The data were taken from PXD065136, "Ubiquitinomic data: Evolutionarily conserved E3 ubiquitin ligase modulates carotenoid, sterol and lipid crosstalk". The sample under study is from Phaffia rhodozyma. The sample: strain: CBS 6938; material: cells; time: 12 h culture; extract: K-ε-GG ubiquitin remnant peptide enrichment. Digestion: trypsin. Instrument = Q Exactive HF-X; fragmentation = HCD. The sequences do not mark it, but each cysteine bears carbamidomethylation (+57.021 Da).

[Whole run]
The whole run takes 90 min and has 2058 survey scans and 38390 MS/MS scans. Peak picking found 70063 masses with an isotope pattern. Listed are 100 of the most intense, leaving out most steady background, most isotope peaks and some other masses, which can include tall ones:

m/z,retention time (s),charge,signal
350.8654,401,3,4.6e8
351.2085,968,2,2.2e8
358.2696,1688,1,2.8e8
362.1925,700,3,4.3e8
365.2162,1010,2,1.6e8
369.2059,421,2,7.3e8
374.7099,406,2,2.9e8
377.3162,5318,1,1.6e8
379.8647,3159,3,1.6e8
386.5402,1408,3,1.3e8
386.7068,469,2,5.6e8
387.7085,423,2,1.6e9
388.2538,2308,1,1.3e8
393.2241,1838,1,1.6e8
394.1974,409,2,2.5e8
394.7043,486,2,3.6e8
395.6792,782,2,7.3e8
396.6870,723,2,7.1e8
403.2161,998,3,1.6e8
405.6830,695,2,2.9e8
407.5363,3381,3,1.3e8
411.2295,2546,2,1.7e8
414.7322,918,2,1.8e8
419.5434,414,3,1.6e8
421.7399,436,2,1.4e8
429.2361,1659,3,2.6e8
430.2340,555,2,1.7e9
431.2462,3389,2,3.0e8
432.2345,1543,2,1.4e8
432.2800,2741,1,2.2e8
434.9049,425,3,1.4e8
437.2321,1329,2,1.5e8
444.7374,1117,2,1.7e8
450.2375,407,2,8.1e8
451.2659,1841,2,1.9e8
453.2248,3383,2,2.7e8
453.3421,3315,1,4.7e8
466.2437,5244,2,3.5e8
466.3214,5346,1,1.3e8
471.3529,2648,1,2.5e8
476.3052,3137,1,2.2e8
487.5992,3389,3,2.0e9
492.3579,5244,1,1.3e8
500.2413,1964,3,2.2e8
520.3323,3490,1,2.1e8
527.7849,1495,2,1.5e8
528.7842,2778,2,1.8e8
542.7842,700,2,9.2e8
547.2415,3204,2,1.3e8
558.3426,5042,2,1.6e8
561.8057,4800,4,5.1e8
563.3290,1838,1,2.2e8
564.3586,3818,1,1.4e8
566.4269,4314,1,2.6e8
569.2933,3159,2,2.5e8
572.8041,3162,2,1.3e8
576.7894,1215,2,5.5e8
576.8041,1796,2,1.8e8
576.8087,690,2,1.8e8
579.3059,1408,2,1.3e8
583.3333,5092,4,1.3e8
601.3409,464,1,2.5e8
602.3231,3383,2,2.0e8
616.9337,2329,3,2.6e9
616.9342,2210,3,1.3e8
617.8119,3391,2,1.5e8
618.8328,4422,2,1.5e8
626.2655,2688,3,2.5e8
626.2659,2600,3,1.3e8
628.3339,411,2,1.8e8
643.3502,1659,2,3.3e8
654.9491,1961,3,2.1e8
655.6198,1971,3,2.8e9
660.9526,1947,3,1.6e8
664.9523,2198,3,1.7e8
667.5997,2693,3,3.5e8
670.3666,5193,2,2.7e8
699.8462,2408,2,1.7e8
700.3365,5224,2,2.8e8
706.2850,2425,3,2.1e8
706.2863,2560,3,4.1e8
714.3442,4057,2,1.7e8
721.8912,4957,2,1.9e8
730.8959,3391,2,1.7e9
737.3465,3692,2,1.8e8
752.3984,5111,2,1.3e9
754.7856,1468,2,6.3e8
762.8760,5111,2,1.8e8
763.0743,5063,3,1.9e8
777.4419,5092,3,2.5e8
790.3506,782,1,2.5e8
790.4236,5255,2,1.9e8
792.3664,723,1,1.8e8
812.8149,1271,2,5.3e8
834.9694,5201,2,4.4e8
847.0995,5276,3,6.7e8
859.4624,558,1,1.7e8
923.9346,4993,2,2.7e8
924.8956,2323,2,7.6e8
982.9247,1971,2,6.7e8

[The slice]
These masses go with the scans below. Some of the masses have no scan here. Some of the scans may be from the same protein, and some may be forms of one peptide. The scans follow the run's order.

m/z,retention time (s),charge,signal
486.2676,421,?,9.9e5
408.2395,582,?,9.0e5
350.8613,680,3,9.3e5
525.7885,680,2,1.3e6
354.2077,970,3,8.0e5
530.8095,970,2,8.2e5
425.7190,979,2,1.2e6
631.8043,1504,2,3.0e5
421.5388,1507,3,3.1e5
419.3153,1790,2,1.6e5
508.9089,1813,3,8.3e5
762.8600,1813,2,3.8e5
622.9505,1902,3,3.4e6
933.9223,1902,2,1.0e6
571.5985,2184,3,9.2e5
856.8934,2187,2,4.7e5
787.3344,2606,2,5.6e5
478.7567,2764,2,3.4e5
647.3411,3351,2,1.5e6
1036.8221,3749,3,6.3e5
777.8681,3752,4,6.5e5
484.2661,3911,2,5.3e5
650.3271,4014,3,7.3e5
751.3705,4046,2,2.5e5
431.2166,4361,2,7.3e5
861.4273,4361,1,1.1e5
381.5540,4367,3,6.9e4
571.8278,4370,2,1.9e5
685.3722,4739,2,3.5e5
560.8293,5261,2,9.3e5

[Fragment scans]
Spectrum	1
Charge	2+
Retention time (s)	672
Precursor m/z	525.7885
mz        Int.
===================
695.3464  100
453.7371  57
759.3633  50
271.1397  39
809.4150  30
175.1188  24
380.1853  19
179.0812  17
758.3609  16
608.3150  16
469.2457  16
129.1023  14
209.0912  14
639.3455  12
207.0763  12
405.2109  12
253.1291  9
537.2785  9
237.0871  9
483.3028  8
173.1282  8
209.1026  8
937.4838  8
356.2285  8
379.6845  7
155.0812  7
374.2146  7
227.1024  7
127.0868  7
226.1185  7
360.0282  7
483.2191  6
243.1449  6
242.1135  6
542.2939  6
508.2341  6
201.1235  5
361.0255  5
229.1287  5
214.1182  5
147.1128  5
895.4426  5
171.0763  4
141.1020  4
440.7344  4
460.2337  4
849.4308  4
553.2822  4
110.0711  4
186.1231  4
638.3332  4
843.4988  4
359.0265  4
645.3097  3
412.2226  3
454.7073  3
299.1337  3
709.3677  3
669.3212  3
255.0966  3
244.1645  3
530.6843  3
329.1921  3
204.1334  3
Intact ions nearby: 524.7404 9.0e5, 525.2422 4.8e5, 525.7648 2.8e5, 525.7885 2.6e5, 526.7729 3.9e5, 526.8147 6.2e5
Fragment assignments: 175.1188 is y(1) +R, 374.2146 is y(3) +AQ, 537.2785 is y(4) +Y, 608.3150 is y(5) +A, 695.3464 is y(6) +S, 937.4838 is y(7) +K(gg), 469.2457 is y(7)(2+), 356.2285 is b(2) +LK(gg)
Sequences that fit:
1. LK(gg)SAYAQR | very strong
From: Ubiquitin-like proteins (A0A0F7SFC6, Phaffia rhodozyma)

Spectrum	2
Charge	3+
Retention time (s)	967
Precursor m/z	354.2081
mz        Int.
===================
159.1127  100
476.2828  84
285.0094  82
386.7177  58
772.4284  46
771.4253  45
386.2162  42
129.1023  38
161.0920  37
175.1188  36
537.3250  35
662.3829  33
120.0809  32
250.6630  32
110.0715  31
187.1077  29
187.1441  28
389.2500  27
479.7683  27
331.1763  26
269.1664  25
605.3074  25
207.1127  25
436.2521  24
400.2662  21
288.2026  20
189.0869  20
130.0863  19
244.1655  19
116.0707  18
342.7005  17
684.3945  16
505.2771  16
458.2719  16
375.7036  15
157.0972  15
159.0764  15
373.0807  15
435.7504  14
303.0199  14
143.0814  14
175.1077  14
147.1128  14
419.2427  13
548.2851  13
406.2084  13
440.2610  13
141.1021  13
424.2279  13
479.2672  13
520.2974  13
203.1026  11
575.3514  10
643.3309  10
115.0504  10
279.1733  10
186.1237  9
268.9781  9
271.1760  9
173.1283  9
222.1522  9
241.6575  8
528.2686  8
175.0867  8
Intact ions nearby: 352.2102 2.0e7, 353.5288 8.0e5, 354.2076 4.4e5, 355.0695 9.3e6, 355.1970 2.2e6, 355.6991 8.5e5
Fragment assignments: 175.1188 is y(1) +R, 288.2026 is y(2) +I, 389.2500 is y(3) +T, 476.2828 is y(4) +S, 575.3514 is y(5) +V, 662.3829 is y(6) +S, 157.0972 is b(2) +VG, 271.1760 is y(2)-NH3, 186.1237 is y(3)-H2O(2+), 458.2719 is y(4)-H2O, 279.1733 is y(5)-H2O(2+), 129.1023 is a(2)
Sequences that fit:
1. VGK(gg)SVSTIR | very strong
From: Ubiquitin-like proteins (A0A0F7SFC6, Phaffia rhodozyma)
Likely also present: TSVSFHRPK (3+, m/z 353.53): 147.1128 is y(1), 189.0869 is b(2), 244.1655 is y(2), 400.2662 is y(3), 537.3250 is y(4), 684.3945 is y(5), 771.4253 is y(6)

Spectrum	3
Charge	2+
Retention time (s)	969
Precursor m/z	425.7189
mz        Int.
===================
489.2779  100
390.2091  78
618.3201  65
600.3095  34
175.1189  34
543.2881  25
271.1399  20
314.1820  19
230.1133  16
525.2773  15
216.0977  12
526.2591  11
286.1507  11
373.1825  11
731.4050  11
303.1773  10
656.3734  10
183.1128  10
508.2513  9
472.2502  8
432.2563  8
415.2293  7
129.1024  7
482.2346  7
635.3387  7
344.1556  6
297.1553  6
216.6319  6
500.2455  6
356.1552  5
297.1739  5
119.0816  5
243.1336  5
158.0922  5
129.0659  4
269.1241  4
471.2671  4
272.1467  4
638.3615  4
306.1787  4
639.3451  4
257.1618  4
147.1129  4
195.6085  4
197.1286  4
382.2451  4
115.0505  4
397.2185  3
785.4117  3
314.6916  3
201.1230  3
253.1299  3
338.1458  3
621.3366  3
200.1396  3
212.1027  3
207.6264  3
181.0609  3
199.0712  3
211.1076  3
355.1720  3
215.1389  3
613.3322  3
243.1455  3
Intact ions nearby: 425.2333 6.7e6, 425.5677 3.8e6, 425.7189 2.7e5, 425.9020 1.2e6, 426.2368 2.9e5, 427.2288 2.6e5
Fragment assignments: 147.1129 is y(1) +K, 635.3387 is y(5), 216.0977 is b(2) +TN, 129.1024 is y(1)-H2O, 618.3201 is y(5)-NH3, 199.0712 is b(2)-NH3
Sequences that fit:
1. TNPEVYK | weak
From: Delta(24(24(1)))-sterol reductase (ERG4, A0A6M9QAV7, Phaffia rhodozyma), if the peptide is right

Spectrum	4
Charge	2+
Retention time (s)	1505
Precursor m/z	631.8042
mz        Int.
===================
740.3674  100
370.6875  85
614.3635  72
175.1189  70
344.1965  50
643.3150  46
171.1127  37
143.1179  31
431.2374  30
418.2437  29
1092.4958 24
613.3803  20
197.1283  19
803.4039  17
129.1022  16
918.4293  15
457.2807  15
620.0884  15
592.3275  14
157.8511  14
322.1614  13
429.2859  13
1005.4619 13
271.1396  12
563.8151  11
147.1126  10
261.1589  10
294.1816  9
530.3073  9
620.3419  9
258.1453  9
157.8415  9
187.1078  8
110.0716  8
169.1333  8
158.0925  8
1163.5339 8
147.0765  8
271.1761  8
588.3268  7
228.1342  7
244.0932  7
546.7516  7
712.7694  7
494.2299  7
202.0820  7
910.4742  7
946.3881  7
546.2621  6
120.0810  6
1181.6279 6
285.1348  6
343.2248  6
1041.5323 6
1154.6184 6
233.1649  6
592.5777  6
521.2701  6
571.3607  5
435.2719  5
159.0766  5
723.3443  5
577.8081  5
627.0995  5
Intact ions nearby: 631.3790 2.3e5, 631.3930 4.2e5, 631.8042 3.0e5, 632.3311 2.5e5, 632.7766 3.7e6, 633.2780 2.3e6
Fragment assignments: 147.1126 is y(1) +K, 294.1816 is y(2) +F, 431.2374 is y(3) +H, 530.3073 is y(4) +V, 803.4039 is y(7) +GTD, 918.4293 is y(8) +D, 1005.4619 is y(9) +S, 1092.4958 is y(10) +S, 546.7516 is y(10)(2+), 1163.5339 is y(11) +A, 171.1127 is b(2) +VA, 258.1453 is b(3) +S, 129.1022 is y(1)-H2O, 494.2299 is y(9)-H2O(2+), 143.1179 is a(2), 110.0716 is immonium H, 120.0810 is immonium F
Sequences that fit:
1. VASSDGTDVHFK | very strong
From: Ubiquitin-like proteins (A0A0F7SFC6, Phaffia rhodozyma)

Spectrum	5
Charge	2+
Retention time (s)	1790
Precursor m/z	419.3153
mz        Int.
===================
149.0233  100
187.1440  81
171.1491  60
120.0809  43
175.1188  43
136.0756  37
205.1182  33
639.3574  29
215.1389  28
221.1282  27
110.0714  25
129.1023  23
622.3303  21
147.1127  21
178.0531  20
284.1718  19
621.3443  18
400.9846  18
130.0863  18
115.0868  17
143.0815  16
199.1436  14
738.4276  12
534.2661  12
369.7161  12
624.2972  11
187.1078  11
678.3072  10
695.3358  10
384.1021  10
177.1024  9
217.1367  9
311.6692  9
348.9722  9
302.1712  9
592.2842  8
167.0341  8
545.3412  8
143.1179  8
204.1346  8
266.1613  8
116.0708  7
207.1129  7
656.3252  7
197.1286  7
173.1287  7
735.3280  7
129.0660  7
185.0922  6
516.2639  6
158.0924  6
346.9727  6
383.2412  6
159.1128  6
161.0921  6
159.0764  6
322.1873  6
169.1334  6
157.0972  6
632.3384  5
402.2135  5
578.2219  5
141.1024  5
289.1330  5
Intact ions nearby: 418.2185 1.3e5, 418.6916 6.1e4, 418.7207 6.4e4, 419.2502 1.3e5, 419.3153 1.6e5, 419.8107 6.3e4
Fragment assignments: none
Sequences that fit: not identified

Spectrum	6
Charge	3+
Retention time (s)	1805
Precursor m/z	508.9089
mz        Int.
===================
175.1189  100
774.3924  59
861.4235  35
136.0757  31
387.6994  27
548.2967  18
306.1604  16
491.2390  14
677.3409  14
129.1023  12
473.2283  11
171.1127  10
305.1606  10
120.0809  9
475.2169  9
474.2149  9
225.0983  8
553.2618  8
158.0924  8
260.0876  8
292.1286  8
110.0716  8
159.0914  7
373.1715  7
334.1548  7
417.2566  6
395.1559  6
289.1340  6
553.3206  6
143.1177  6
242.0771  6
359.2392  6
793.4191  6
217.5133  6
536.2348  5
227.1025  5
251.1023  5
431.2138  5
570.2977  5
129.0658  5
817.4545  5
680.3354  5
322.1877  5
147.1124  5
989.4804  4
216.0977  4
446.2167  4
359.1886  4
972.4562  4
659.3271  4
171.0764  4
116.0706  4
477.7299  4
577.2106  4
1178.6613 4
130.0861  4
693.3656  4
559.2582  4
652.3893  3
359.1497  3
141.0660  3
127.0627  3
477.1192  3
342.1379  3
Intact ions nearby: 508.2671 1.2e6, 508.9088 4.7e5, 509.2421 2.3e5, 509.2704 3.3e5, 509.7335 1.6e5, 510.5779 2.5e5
Fragment assignments: 175.1189 is y(1) +R, 417.2566 is y(2) +K(gg), 548.2967 is y(3) +M, 677.3409 is y(4) +E, 774.3924 is y(5) +P, 387.6994 is y(5)(2+), 861.4235 is y(6) +S, 431.2138 is y(6)(2+), 989.4804 is y(7) +Q, 171.1127 is b(2) +LG, 373.1715 is b(4) +SD, 536.2348 is b(5) +Y, 158.0924 is y(1)-NH3, 659.3271 is y(4)-H2O, 972.4562 is y(7)-NH3, 143.1177 is a(2), 216.0977 is int QS, 227.1025 is int PE, 242.0771 is int GSD-H2O, 260.0876 is int GSD, 292.1286 is int YQ, 136.0757 is immonium Y
Sequences that fit:
1. LGSDYQSPEMK(gg)R | very strong
From: Phosphate transporter (A0A0F7SWZ6, Phaffia rhodozyma)

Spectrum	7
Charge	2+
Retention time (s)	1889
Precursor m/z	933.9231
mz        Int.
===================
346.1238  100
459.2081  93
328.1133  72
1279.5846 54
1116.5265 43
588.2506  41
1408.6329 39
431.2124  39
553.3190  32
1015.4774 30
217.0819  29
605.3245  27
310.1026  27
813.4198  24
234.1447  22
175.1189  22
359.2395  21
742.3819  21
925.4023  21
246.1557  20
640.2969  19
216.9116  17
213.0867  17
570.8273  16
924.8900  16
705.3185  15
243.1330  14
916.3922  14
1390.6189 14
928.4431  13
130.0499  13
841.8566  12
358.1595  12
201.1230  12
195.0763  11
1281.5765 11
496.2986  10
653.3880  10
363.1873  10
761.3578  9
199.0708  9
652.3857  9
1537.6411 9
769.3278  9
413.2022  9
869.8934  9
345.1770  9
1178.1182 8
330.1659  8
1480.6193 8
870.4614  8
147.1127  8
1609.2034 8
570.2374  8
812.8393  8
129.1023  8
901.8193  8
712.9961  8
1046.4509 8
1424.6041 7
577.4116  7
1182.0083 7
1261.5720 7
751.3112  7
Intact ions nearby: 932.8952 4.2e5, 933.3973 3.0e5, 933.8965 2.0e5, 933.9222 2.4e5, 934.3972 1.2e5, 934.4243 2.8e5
Fragment assignments: 147.1127 is y(1) +K, 234.1447 is y(2) +S, 363.1873 is y(3) +E, 605.3245 is y(4) +K(gg), 742.3819 is y(5) +H, 813.4198 is y(6) +A, 928.4431 is y(7) +D, 1015.4774 is y(8) +S, 1116.5265 is y(9) +T, 1279.5846 is y(10) +Y, 640.2969 is y(10)(2+), 1408.6329 is y(11) +E, 761.3578 is y(12)(2+) +I, 130.0499 is b(1) +(ac)-S, 346.1238 is b(3) +TD, 459.2081 is b(4) +I, 588.2506 is b(5) +E, 751.3112 is b(6) +Y, 129.1023 is y(1)-H2O, 345.1770 is y(3)-H2O, 1261.5720 is y(10)-H2O, 1390.6189 is y(11)-H2O, 213.0867 is b(2)-H2O, 328.1133 is b(3)-H2O, 570.2374 is b(5)-H2O, 431.2124 is a(4), 925.4023 is precursor-NH3(2+), 199.0708 is int TD-H2O, 217.0819 is int TD, 243.1330 is int IE, 330.1659 is int TDI, 358.1595 is int DIE
Sequences that fit:
1. (ac)-STDIEYTSDAHK(gg)ESK | very strong
From: Phosphate transporter (A0A0F7SWZ6, Phaffia rhodozyma)

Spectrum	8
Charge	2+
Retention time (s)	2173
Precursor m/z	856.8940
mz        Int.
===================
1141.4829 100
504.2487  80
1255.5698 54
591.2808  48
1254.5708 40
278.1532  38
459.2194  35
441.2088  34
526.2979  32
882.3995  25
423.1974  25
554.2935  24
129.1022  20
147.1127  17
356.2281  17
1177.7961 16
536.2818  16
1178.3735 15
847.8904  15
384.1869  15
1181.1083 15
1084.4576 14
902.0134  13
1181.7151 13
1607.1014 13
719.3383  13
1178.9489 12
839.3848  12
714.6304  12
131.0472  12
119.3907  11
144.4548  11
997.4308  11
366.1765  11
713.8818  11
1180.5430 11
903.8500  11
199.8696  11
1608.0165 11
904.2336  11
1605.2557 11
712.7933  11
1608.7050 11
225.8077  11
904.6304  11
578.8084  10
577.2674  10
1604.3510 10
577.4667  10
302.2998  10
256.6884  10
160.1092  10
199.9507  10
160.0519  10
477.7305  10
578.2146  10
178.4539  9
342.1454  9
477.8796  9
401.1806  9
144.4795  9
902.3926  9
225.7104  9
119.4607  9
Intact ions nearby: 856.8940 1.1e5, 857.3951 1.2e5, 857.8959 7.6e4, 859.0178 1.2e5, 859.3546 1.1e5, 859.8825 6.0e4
Fragment assignments: 147.1127 is y(1) +K, 278.1532 is y(2) +M, 504.2487 is y(4) +PE, 591.2808 is y(5) +S, 719.3383 is y(6) +Q, 882.3995 is y(7) +Y, 997.4308 is y(8) +D, 1084.4576 is y(9) +S, 1141.4829 is y(10) +G, 1254.5708 is y(11) +L, 459.2194 is b(3) +ESK(gg), 129.1022 is y(1)-H2O, 441.2088 is b(3)-H2O, 554.2935 is b(4)-H2O, 847.8904 is precursor-H2O(2+), 356.2281 is int K(gg)L, 1255.5698 is y(11) 13C
Sequences that fit:
1. ESK(gg)LGSDYQSPEMK | very strong
From: Phosphate transporter (A0A0F7SWZ6, Phaffia rhodozyma)

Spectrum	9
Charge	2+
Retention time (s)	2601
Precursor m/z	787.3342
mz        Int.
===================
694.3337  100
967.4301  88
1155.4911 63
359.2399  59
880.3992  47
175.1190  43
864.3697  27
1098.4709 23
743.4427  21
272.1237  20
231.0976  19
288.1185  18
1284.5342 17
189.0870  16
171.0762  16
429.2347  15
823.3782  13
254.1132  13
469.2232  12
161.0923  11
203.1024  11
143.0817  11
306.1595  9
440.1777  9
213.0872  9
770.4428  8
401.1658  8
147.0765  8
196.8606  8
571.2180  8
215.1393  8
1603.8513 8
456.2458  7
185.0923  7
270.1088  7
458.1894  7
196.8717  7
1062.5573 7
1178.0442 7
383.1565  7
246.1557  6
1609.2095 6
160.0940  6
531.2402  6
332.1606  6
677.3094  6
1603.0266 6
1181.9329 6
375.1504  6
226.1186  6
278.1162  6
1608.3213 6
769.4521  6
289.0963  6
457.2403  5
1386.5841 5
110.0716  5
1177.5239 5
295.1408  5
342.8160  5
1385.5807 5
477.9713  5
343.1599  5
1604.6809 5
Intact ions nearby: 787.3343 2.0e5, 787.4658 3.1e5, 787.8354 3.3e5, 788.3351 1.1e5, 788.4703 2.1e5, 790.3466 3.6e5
Fragment assignments: 175.1190 is y(1) +R, 306.1595 is y(2) +M, 469.2232 is y(3) +Y, 694.3337 is y(5) +PQ, 823.3782 is y(6) +E, 880.3992 is y(7) +G, 967.4301 is y(8) +S, 1098.4709 is y(9) +M, 1155.4911 is y(10) +G, 1284.5342 is y(11) +E, 1385.5807 is y(12) +T, 189.0870 is b(2) +TS, 677.3094 is y(5)-NH3, 171.0762 is b(2)-H2O, 272.1237 is b(3)-H2O, 401.1658 is b(4)-H2O, 458.1894 is b(5)-H2O, 161.0923 is a(2), 203.1024 is int TE-CO, 213.0872 is int TE-H2O, 226.1186 is int PQ, 231.0976 is int TE, 270.1088 is int TEG-H2O, 288.1185 is int TEG, 375.1504 is int STEG, 1386.5841 is y(12) 13C
Sequences that fit:
1. TSTEGMSGEPQYMR | very strong
From: Predicted membrane protein (A0A0F7SLD1, Phaffia rhodozyma)

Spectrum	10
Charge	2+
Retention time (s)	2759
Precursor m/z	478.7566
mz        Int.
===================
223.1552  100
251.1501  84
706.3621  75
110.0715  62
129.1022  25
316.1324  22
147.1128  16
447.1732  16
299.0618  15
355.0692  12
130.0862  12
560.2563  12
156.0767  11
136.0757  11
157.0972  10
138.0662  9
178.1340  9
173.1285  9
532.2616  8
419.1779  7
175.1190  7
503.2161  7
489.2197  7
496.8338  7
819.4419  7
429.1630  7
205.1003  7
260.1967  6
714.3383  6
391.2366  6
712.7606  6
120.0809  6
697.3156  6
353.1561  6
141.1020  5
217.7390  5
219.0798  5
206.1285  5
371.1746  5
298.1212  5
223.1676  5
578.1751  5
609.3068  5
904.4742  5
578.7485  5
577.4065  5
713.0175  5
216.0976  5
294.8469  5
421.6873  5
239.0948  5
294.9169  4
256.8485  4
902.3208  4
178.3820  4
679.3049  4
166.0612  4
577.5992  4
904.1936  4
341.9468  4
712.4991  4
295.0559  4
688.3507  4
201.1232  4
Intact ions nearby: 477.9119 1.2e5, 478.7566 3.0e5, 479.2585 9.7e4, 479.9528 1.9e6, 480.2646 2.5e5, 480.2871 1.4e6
Fragment assignments: 147.1128 is y(1) +K, 260.1967 is y(2) +L, 391.2366 is y(3) +M, 609.3068 is y(5) +MS, 706.3621 is y(6) +P, 819.4419 is y(7) +L, 251.1501 is b(2) +HL, 697.3156 is b(6), 129.1022 is y(1)-H2O, 130.0862 is y(1)-NH3, 688.3507 is y(6)-H2O, 679.3049 is b(6)-H2O, 223.1552 is a(2), 219.0798 is int MS, 298.1212 is int PMS-H2O, 316.1324 is int PMS, 447.1732 is int PMSM, 560.2563 is int PMSML, 110.0715 is immonium H
Sequences that fit:
1. HLPMSMLK | very strong
From: Predicted membrane protein (A0A0F7SLD1, Phaffia rhodozyma)

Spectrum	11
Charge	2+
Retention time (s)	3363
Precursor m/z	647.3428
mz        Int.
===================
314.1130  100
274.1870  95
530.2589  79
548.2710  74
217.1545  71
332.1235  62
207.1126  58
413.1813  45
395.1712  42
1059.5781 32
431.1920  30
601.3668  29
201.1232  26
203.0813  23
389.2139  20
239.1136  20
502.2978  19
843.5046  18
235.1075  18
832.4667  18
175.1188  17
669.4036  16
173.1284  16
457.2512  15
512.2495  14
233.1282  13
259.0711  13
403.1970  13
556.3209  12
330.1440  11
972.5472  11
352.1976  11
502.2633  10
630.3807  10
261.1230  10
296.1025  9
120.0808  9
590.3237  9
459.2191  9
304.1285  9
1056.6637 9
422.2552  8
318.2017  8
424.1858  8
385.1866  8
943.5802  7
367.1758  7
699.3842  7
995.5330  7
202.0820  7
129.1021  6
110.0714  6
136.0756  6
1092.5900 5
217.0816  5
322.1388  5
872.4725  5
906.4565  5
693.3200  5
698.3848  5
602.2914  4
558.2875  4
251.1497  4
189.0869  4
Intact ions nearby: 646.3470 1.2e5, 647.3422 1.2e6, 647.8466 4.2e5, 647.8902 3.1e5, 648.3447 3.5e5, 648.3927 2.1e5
Fragment assignments: 175.1188 is y(1) +R, 274.1870 is y(2) +V, 389.2139 is y(3) +D, 502.2978 is y(4) +L, 601.3668 is y(5) +V, 843.5046 is y(6) +K(gg), 422.2552 is y(6)(2+), 972.5472 is y(7) +E, 1059.5781 is y(8) +S, 235.1075 is b(2) +SF, 322.1388 is b(3) +S, 693.3200 is b(5) +EK(gg), 304.1285 is b(3)-H2O, 207.1126 is a(2), 459.2191 is int SEK(gg), 558.2875 is int SEK(gg)V, 120.0808 is immonium F
Sequences that fit:
1. SFSEK(gg)VLDVR | very strong
From: Metal resistance protein ycf1 (A0A0F7SQ09, Phaffia rhodozyma)
Likely also present: THLTIVPVVTSK (2+, m/z 647.89): 239.1136 is b(2), 352.1976 is b(3), 630.3807 is y(6), 943.5802 is y(9), 1056.6637 is y(10)

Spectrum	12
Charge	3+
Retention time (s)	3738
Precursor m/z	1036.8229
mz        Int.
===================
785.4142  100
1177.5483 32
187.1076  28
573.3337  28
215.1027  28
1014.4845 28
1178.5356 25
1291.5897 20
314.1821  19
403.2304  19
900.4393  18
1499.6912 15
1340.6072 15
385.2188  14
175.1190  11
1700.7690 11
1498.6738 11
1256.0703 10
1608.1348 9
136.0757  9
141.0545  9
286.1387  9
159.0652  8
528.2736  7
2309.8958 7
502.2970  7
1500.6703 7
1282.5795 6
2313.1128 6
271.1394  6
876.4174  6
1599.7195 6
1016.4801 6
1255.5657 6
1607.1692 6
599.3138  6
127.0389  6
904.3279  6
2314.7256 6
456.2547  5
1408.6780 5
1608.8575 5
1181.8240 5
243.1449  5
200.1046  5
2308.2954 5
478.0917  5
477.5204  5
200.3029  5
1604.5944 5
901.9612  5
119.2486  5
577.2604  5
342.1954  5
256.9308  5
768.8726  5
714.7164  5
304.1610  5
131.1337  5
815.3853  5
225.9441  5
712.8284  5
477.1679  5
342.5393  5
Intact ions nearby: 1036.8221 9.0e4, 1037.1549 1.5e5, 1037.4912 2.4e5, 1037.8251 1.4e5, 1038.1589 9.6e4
Fragment assignments: 175.1190 is y(1) +R, 304.1610 is y(2) +E, 403.2304 is y(3) +V, 502.2970 is y(4) +V, 573.3337 is y(5) +A, 785.4142 is y(7) +PD, 900.4393 is y(8) +D, 1014.4845 is y(9) +N, 1177.5483 is y(10) +Y, 1340.6072 is y(11) +Y, 1498.6738 is y(13) +GT, 1599.7195 is y(14) +T, 1700.7690 is y(15) +T, 1255.5657 is y(23)(2+), 215.1027 is b(2) +DV, 286.1387 is b(3) +A, 528.2736 is b(4) +K(gg), 599.3138 is b(5) +A, 1408.6780 is b(13), 385.2188 is y(3)-H2O, 1282.5795 is y(24)-NH3(2+), 1291.5897 is b(12)-H2O, 876.4174 is b(17)-NH3(2+), 187.1076 is a(2), 200.1046 is int AQ, 271.1394 is int AAQ, 314.1821 is int AK(gg), 456.2547 is int AK(gg)AA, 136.0757 is immonium Y, 1256.0703 is y(23)(2+) 13C
Sequences that fit:
1. DVAK(gg)AAQDAHTSVTTGTYYNDPDAVVER | very strong
From: Phosphate transporter (A0A0F7SWZ6, Phaffia rhodozyma)

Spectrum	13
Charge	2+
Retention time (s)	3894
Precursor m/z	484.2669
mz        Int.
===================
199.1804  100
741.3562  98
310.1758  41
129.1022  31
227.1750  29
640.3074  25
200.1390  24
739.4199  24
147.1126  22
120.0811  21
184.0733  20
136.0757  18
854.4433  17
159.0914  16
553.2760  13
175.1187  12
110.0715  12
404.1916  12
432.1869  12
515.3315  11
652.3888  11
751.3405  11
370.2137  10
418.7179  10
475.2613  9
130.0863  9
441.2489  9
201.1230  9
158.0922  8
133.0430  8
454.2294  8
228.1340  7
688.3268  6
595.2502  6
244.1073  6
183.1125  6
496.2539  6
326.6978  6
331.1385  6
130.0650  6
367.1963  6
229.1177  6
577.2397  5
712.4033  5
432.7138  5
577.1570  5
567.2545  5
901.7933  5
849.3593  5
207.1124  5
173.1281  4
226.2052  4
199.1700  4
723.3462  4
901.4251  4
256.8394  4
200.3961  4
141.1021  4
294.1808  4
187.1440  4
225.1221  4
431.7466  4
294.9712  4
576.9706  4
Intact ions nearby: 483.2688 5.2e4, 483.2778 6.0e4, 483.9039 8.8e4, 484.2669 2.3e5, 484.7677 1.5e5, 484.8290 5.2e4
Fragment assignments: 147.1126 is y(1) +K, 310.1758 is y(2) +Y, 496.2539 is y(3) +W, 553.2760 is y(4) +G, 640.3074 is y(5) +S, 741.3562 is y(6) +T, 854.4433 is y(7) +L, 227.1750 is b(2) +LL, 129.1022 is y(1)-H2O, 130.0863 is y(1)-NH3, 723.3462 is y(6)-H2O, 418.7179 is y(7)-H2O(2+), 199.1804 is a(2), 475.2613 is precursor-H2O(2+), 244.1073 is int GW, 331.1385 is int SGW, 432.1869 is int TSGW, 136.0757 is immonium Y, 159.0914 is immonium W
Sequences that fit:
1. LLTSGWYK | very strong
From: Delta(24(24(1)))-sterol reductase (ERG4, A0A6M9QAV7, Phaffia rhodozyma)

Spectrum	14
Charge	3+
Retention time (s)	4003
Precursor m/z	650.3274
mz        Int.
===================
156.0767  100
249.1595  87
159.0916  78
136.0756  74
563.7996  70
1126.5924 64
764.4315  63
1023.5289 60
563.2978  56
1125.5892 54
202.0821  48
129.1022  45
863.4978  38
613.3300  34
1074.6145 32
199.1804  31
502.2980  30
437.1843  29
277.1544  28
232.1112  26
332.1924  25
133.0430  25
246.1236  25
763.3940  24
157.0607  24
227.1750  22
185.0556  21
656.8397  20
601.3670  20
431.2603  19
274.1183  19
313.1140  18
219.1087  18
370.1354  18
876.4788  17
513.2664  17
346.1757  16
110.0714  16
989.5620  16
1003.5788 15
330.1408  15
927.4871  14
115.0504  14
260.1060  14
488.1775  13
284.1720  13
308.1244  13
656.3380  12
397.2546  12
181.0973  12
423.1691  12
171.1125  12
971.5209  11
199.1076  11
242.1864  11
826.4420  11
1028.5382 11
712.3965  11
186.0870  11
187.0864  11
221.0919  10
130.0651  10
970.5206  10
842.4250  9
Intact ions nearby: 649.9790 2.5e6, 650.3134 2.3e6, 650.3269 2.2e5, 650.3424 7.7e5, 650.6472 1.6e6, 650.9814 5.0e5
Fragment assignments: 763.3940 is y(6), 876.4788 is y(7) +L, 989.5620 is y(8) +L
Sequences that fit:
1. MSLNDDNAVLLSAKESK(gg) | weak
2. MSLNDDNAVLLSAK(gg)ESK | very weak
The fragments leave the site open.
From: Metal resistance protein ycf1 (A0A0F7SQ09, Phaffia rhodozyma), if the peptide is right
Likely also present: LYCVYVAVGQK (2+, m/z 650.34): 277.1544 is b(2), 332.1924 is y(3), 431.2603 is y(4), 437.1843 is b(3), 502.2980 is y(5), 601.3670 is y(6), 764.4315 is y(7), 863.4978 is y(8), 1023.5289 is y(9)

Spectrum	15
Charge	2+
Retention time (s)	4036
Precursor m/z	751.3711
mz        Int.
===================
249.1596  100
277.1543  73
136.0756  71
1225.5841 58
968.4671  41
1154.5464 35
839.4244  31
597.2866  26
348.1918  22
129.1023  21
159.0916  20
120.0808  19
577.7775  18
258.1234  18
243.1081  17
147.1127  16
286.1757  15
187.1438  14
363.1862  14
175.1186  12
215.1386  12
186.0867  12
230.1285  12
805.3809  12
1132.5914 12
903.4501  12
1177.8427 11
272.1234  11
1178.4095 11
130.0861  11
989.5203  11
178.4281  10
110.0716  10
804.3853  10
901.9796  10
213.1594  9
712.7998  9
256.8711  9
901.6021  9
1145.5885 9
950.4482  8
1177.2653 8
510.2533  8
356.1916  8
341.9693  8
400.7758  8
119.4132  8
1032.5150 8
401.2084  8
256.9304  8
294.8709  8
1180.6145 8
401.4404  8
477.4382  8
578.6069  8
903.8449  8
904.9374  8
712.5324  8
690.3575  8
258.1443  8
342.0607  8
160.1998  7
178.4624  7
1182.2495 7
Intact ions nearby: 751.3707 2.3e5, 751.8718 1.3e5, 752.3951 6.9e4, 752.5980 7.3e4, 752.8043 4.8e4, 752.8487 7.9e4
Fragment assignments: 147.1127 is y(1) +K, 363.1862 is y(3) +SE, 510.2533 is y(4) +F, 597.2866 is y(5) +S, 839.4244 is y(6) +K(gg), 968.4671 is y(7) +E, 1154.5464 is y(8) +W, 577.7775 is y(8)(2+), 1225.5841 is y(9) +A, 277.1543 is b(2) +LY, 348.1918 is b(3) +A, 129.1023 is y(1)-H2O, 130.0861 is y(1)-NH3, 258.1443 is y(2)-H2O, 950.4482 is y(7)-H2O, 249.1596 is a(2), 230.1285 is int AW-CO, 258.1234 is int AW, 120.0808 is immonium F, 136.0756 is immonium Y, 159.0916 is immonium W
Sequences that fit:
1. LYAWEK(gg)SFSEK | very strong
From: Metal resistance protein ycf1 (A0A0F7SQ09, Phaffia rhodozyma)

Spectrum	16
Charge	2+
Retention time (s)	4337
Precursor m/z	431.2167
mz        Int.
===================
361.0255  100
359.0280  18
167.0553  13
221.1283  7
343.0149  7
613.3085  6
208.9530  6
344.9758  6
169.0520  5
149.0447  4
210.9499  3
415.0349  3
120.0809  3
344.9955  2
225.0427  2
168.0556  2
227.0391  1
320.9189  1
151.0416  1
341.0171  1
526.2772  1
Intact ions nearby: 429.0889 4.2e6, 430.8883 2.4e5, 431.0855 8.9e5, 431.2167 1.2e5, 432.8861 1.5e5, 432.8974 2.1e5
Fragment assignments: 526.2772 is y(4), 613.3085 is y(5) +S, 221.1283 is a(2), 120.0809 is immonium F
Sequences that fit:
1. TFSGFFR | strong
From: Metal resistance protein ycf1 (A0A0F7SQ09, Phaffia rhodozyma)

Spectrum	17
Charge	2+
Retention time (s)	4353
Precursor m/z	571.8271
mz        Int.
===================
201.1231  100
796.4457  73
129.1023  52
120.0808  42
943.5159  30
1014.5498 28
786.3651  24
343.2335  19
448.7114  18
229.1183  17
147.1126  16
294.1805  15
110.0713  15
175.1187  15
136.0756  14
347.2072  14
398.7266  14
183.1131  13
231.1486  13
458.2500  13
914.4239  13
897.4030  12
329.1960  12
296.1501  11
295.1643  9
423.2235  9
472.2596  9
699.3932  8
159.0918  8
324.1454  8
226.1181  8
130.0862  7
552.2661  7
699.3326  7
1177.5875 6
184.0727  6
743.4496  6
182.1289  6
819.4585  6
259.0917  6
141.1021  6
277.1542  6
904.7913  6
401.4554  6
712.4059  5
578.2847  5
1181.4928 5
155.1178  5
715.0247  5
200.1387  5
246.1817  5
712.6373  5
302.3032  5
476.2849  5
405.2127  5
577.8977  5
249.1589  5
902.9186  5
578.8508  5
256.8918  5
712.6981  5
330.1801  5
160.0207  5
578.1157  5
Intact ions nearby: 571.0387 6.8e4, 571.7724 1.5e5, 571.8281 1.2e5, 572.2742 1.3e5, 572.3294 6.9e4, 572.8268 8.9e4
Fragment assignments: 175.1187 is y(1) +R, 458.2500 is y(3) +PW, 699.3932 is y(5) +QL, 796.4457 is y(6) +P, 398.7266 is y(6)(2+), 943.5159 is y(7) +F, 472.2596 is y(7)(2+), 1014.5498 is y(8) +A, 200.1387 is b(2) +KA, 347.2072 is b(3) +F, 182.1289 is b(2)-H2O, 183.1131 is b(2)-NH3, 329.1960 is b(3)-H2O, 330.1801 is b(3)-NH3, 120.0808 is immonium F, 159.0918 is immonium W
Sequences that fit:
1. KAFPQLPWR | very strong
From: Delta(24(24(1)))-sterol reductase (ERG4, A0A6M9QAV7, Phaffia rhodozyma)
Likely also present: DIQSFEEFK (2+, m/z 571.77): 147.1126 is y(1), 229.1183 is b(2), 294.1805 is y(2), 423.2235 is y(3), 552.2661 is y(4), 699.3326 is y(5), 786.3651 is y(6), 914.4239 is y(7)

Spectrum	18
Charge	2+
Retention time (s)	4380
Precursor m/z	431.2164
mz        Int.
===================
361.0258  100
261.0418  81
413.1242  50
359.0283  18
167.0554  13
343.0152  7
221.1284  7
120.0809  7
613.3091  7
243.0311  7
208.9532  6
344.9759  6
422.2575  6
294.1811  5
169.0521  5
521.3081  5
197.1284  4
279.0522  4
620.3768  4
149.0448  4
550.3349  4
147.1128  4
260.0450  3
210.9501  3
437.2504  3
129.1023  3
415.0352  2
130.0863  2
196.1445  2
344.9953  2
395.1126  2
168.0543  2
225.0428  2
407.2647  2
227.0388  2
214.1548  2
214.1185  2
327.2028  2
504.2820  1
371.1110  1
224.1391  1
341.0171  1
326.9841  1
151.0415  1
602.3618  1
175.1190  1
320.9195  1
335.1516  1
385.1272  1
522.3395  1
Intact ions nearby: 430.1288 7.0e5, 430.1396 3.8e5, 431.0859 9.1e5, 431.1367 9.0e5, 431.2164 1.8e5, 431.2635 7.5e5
Fragment assignments: 175.1190 is y(1) +R, 613.3091 is y(5), 221.1284 is a(2), 120.0809 is immonium F
Sequences that fit:
1. TFSGFFR | strong
From: Metal resistance protein ycf1 (A0A0F7SQ09, Phaffia rhodozyma)

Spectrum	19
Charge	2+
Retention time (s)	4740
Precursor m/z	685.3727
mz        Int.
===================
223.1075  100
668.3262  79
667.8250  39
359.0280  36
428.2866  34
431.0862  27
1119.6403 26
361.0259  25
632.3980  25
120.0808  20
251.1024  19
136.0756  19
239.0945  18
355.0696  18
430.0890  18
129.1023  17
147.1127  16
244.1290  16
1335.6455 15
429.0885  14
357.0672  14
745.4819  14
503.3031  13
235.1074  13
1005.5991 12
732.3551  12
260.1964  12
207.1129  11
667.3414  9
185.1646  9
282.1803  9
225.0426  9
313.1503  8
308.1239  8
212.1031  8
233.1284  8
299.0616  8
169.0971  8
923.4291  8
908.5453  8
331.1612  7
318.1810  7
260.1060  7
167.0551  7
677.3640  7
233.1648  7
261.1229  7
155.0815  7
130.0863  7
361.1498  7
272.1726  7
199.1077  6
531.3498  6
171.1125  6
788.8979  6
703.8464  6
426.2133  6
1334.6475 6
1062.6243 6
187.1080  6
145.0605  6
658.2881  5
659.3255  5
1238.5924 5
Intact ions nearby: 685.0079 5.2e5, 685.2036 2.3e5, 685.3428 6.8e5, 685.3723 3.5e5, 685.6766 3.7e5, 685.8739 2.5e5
Fragment assignments: 147.1127 is y(1) +K, 260.1964 is y(2) +L, 531.3498 is y(5) +ATV, 632.3980 is y(6) +T, 745.4819 is y(7) +L, 908.5453 is y(8) +Y, 1005.5991 is y(9) +P, 503.3031 is y(9)(2+), 1062.6243 is y(10) +G, 1119.6403 is y(11) +G, 251.1024 is b(2) +SY, 308.1239 is b(3) +G, 129.1023 is y(1)-H2O, 130.0863 is y(1)-NH3, 223.1075 is a(2), 212.1031 is int GGP, 136.0756 is immonium Y
Sequences that fit:
1. SYGGPYLTATVLK | very strong
From: Metal resistance protein ycf1 (A0A0F7SQ09, Phaffia rhodozyma)
Likely also present: SGVSFIGAPGGSIMDKECIK (3+, m/z 685.01): 145.0605 is b(2), 244.1290 is b(3), 331.1612 is b(4), 677.3640 is y(5), 923.4291 is y(7), 1334.6475 is y(12)

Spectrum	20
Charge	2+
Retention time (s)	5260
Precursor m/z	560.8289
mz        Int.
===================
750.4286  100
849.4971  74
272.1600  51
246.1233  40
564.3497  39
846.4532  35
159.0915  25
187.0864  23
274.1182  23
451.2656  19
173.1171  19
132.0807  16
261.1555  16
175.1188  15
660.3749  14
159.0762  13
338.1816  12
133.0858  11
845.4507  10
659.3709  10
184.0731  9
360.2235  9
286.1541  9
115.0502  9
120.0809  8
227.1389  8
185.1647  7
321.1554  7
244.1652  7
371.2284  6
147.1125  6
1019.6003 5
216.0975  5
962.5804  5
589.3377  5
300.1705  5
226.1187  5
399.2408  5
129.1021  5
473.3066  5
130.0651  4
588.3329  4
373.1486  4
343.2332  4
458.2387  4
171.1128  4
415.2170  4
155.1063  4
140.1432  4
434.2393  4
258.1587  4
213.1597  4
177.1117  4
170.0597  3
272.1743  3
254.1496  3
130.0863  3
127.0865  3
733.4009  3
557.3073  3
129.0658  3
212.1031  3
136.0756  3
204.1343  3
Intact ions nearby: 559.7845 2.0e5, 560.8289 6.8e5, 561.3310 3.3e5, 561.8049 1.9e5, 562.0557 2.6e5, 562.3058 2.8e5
Fragment assignments: 175.1188 is y(1) +R, 338.1816 is y(2) +Y, 451.2656 is y(3) +I, 564.3497 is y(4) +L, 750.4286 is y(5) +W, 849.4971 is y(6) +V, 962.5804 is y(7) +I, 1019.6003 is y(8) +G, 159.0762 is b(2) +TG, 272.1600 is b(3) +I, 371.2284 is b(4) +V, 557.3073 is b(5) +W, 321.1554 is y(2)-NH3, 434.2393 is y(3)-NH3, 733.4009 is y(5)-NH3, 254.1496 is b(3)-H2O, 244.1652 is a(3), 343.2332 is a(4), 171.1128 is int GI, 185.1647 is int IV-CO, 213.1597 is int IV, 258.1587 is int VW-CO, 272.1743 is int WL-CO, 286.1541 is int VW, 300.1705 is int WL, 399.2408 is int IVW, 136.0756 is immonium Y, 159.0915 is immonium W
Sequences that fit:
1. TGIVWLIYR | very strong
From: Metal resistance protein ycf1 (A0A0F7SQ09, Phaffia rhodozyma)
Likely also present: SWWADLVGGK (2+, m/z 559.79): 147.1125 is y(1), 204.1343 is y(2), 261.1555 is y(3), 274.1182 is b(2), 360.2235 is y(4), 473.3066 is y(5), 588.3329 is y(6), 659.3709 is y(7), 845.4507 is y(8)

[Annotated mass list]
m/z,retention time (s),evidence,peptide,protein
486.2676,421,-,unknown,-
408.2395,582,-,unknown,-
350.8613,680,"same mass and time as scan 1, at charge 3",LK(gg)SAYAQR,Ubiquitin-like proteins (A0A0F7SFC6)
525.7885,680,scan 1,LK(gg)SAYAQR,Ubiquitin-like proteins (A0A0F7SFC6)
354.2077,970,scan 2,VGK(gg)SVSTIR,Ubiquitin-like proteins (A0A0F7SFC6)
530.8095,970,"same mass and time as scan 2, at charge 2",VGK(gg)SVSTIR,Ubiquitin-like proteins (A0A0F7SFC6)
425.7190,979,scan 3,TNPEVYK (uncertain),"ERG4, if the peptide is right"
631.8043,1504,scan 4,VASSDGTDVHFK,Ubiquitin-like proteins (A0A0F7SFC6)
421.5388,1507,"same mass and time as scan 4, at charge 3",VASSDGTDVHFK,Ubiquitin-like proteins (A0A0F7SFC6)
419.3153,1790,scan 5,unknown,-
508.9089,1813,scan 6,LGSDYQSPEMK(gg)R,Phosphate transporter (A0A0F7SWZ6)
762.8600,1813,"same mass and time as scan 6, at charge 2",LGSDYQSPEMK(gg)R,Phosphate transporter (A0A0F7SWZ6)
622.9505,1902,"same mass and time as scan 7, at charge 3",(ac)-STDIEYTSDAHK(gg)ESK,Phosphate transporter (A0A0F7SWZ6)
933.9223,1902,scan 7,(ac)-STDIEYTSDAHK(gg)ESK,Phosphate transporter (A0A0F7SWZ6)
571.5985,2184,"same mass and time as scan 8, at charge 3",ESK(gg)LGSDYQSPEMK,Phosphate transporter (A0A0F7SWZ6)
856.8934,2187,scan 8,ESK(gg)LGSDYQSPEMK,Phosphate transporter (A0A0F7SWZ6)
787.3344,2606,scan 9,TSTEGMSGEPQYMR,Predicted membrane protein (A0A0F7SLD1)
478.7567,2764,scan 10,HLPMSMLK,Predicted membrane protein (A0A0F7SLD1)
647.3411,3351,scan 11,SFSEK(gg)VLDVR,Metal resistance protein ycf1 (A0A0F7SQ09)
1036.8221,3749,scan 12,DVAK(gg)AAQDAHTSVTTGTYYNDPDAVVER,Phosphate transporter (A0A0F7SWZ6)
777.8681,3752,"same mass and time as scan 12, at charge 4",DVAK(gg)AAQDAHTSVTTGTYYNDPDAVVER,Phosphate transporter (A0A0F7SWZ6)
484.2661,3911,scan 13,LLTSGWYK,ERG4
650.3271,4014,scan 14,MSLNDDNAVLLSAKESK(gg) (uncertain),"Metal resistance protein ycf1 (A0A0F7SQ09), if the peptide is right"
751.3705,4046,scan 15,LYAWEK(gg)SFSEK,Metal resistance protein ycf1 (A0A0F7SQ09)
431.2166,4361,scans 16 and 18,TFSGFFR,Metal resistance protein ycf1 (A0A0F7SQ09)
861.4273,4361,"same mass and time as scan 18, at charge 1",TFSGFFR,Metal resistance protein ycf1 (A0A0F7SQ09)
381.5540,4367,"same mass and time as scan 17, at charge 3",KAFPQLPWR,ERG4
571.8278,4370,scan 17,KAFPQLPWR,ERG4
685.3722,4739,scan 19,SYGGPYLTATVLK,Metal resistance protein ycf1 (A0A0F7SQ09)
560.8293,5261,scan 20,TGIVWLIYR,Metal resistance protein ycf1 (A0A0F7SQ09)

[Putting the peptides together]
- Scans 1, 2 and 4: 3 peptides of Ubiquitin-like proteins (A0A0F7SFC6, Phaffia rhodozyma). These scans cover residues 24-35 and 45-61 of its 101 residues.
- Scans 6, 7, 8 and 12: 4 peptides of Phosphate transporter (A0A0F7SWZ6, Phaffia rhodozyma). These scans cover residues 2-28 and 260-287 of its 540 residues.
- Scans 9 and 10: 2 peptides of Predicted membrane protein (A0A0F7SLD1, Phaffia rhodozyma). These scans cover residues 36-49 and 173-180 of its 401 residues.
- Scans 11, 15, 16, 18, 19 and 20: 5 peptides of Metal resistance protein ycf1 (A0A0F7SQ09, Phaffia rhodozyma). These scans cover residues 347-359, 428-436, 548-563 and 1114-1120 of its 1566 residues. Scan 14 may belong here too.
- Scans 13 and 17: 2 peptides of Delta(24(24(1)))-sterol reductase (ERG4, A0A6M9QAV7, Phaffia rhodozyma). These scans cover residues 380-388 and 404-411 of its 485 residues. Scan 3 may belong here too.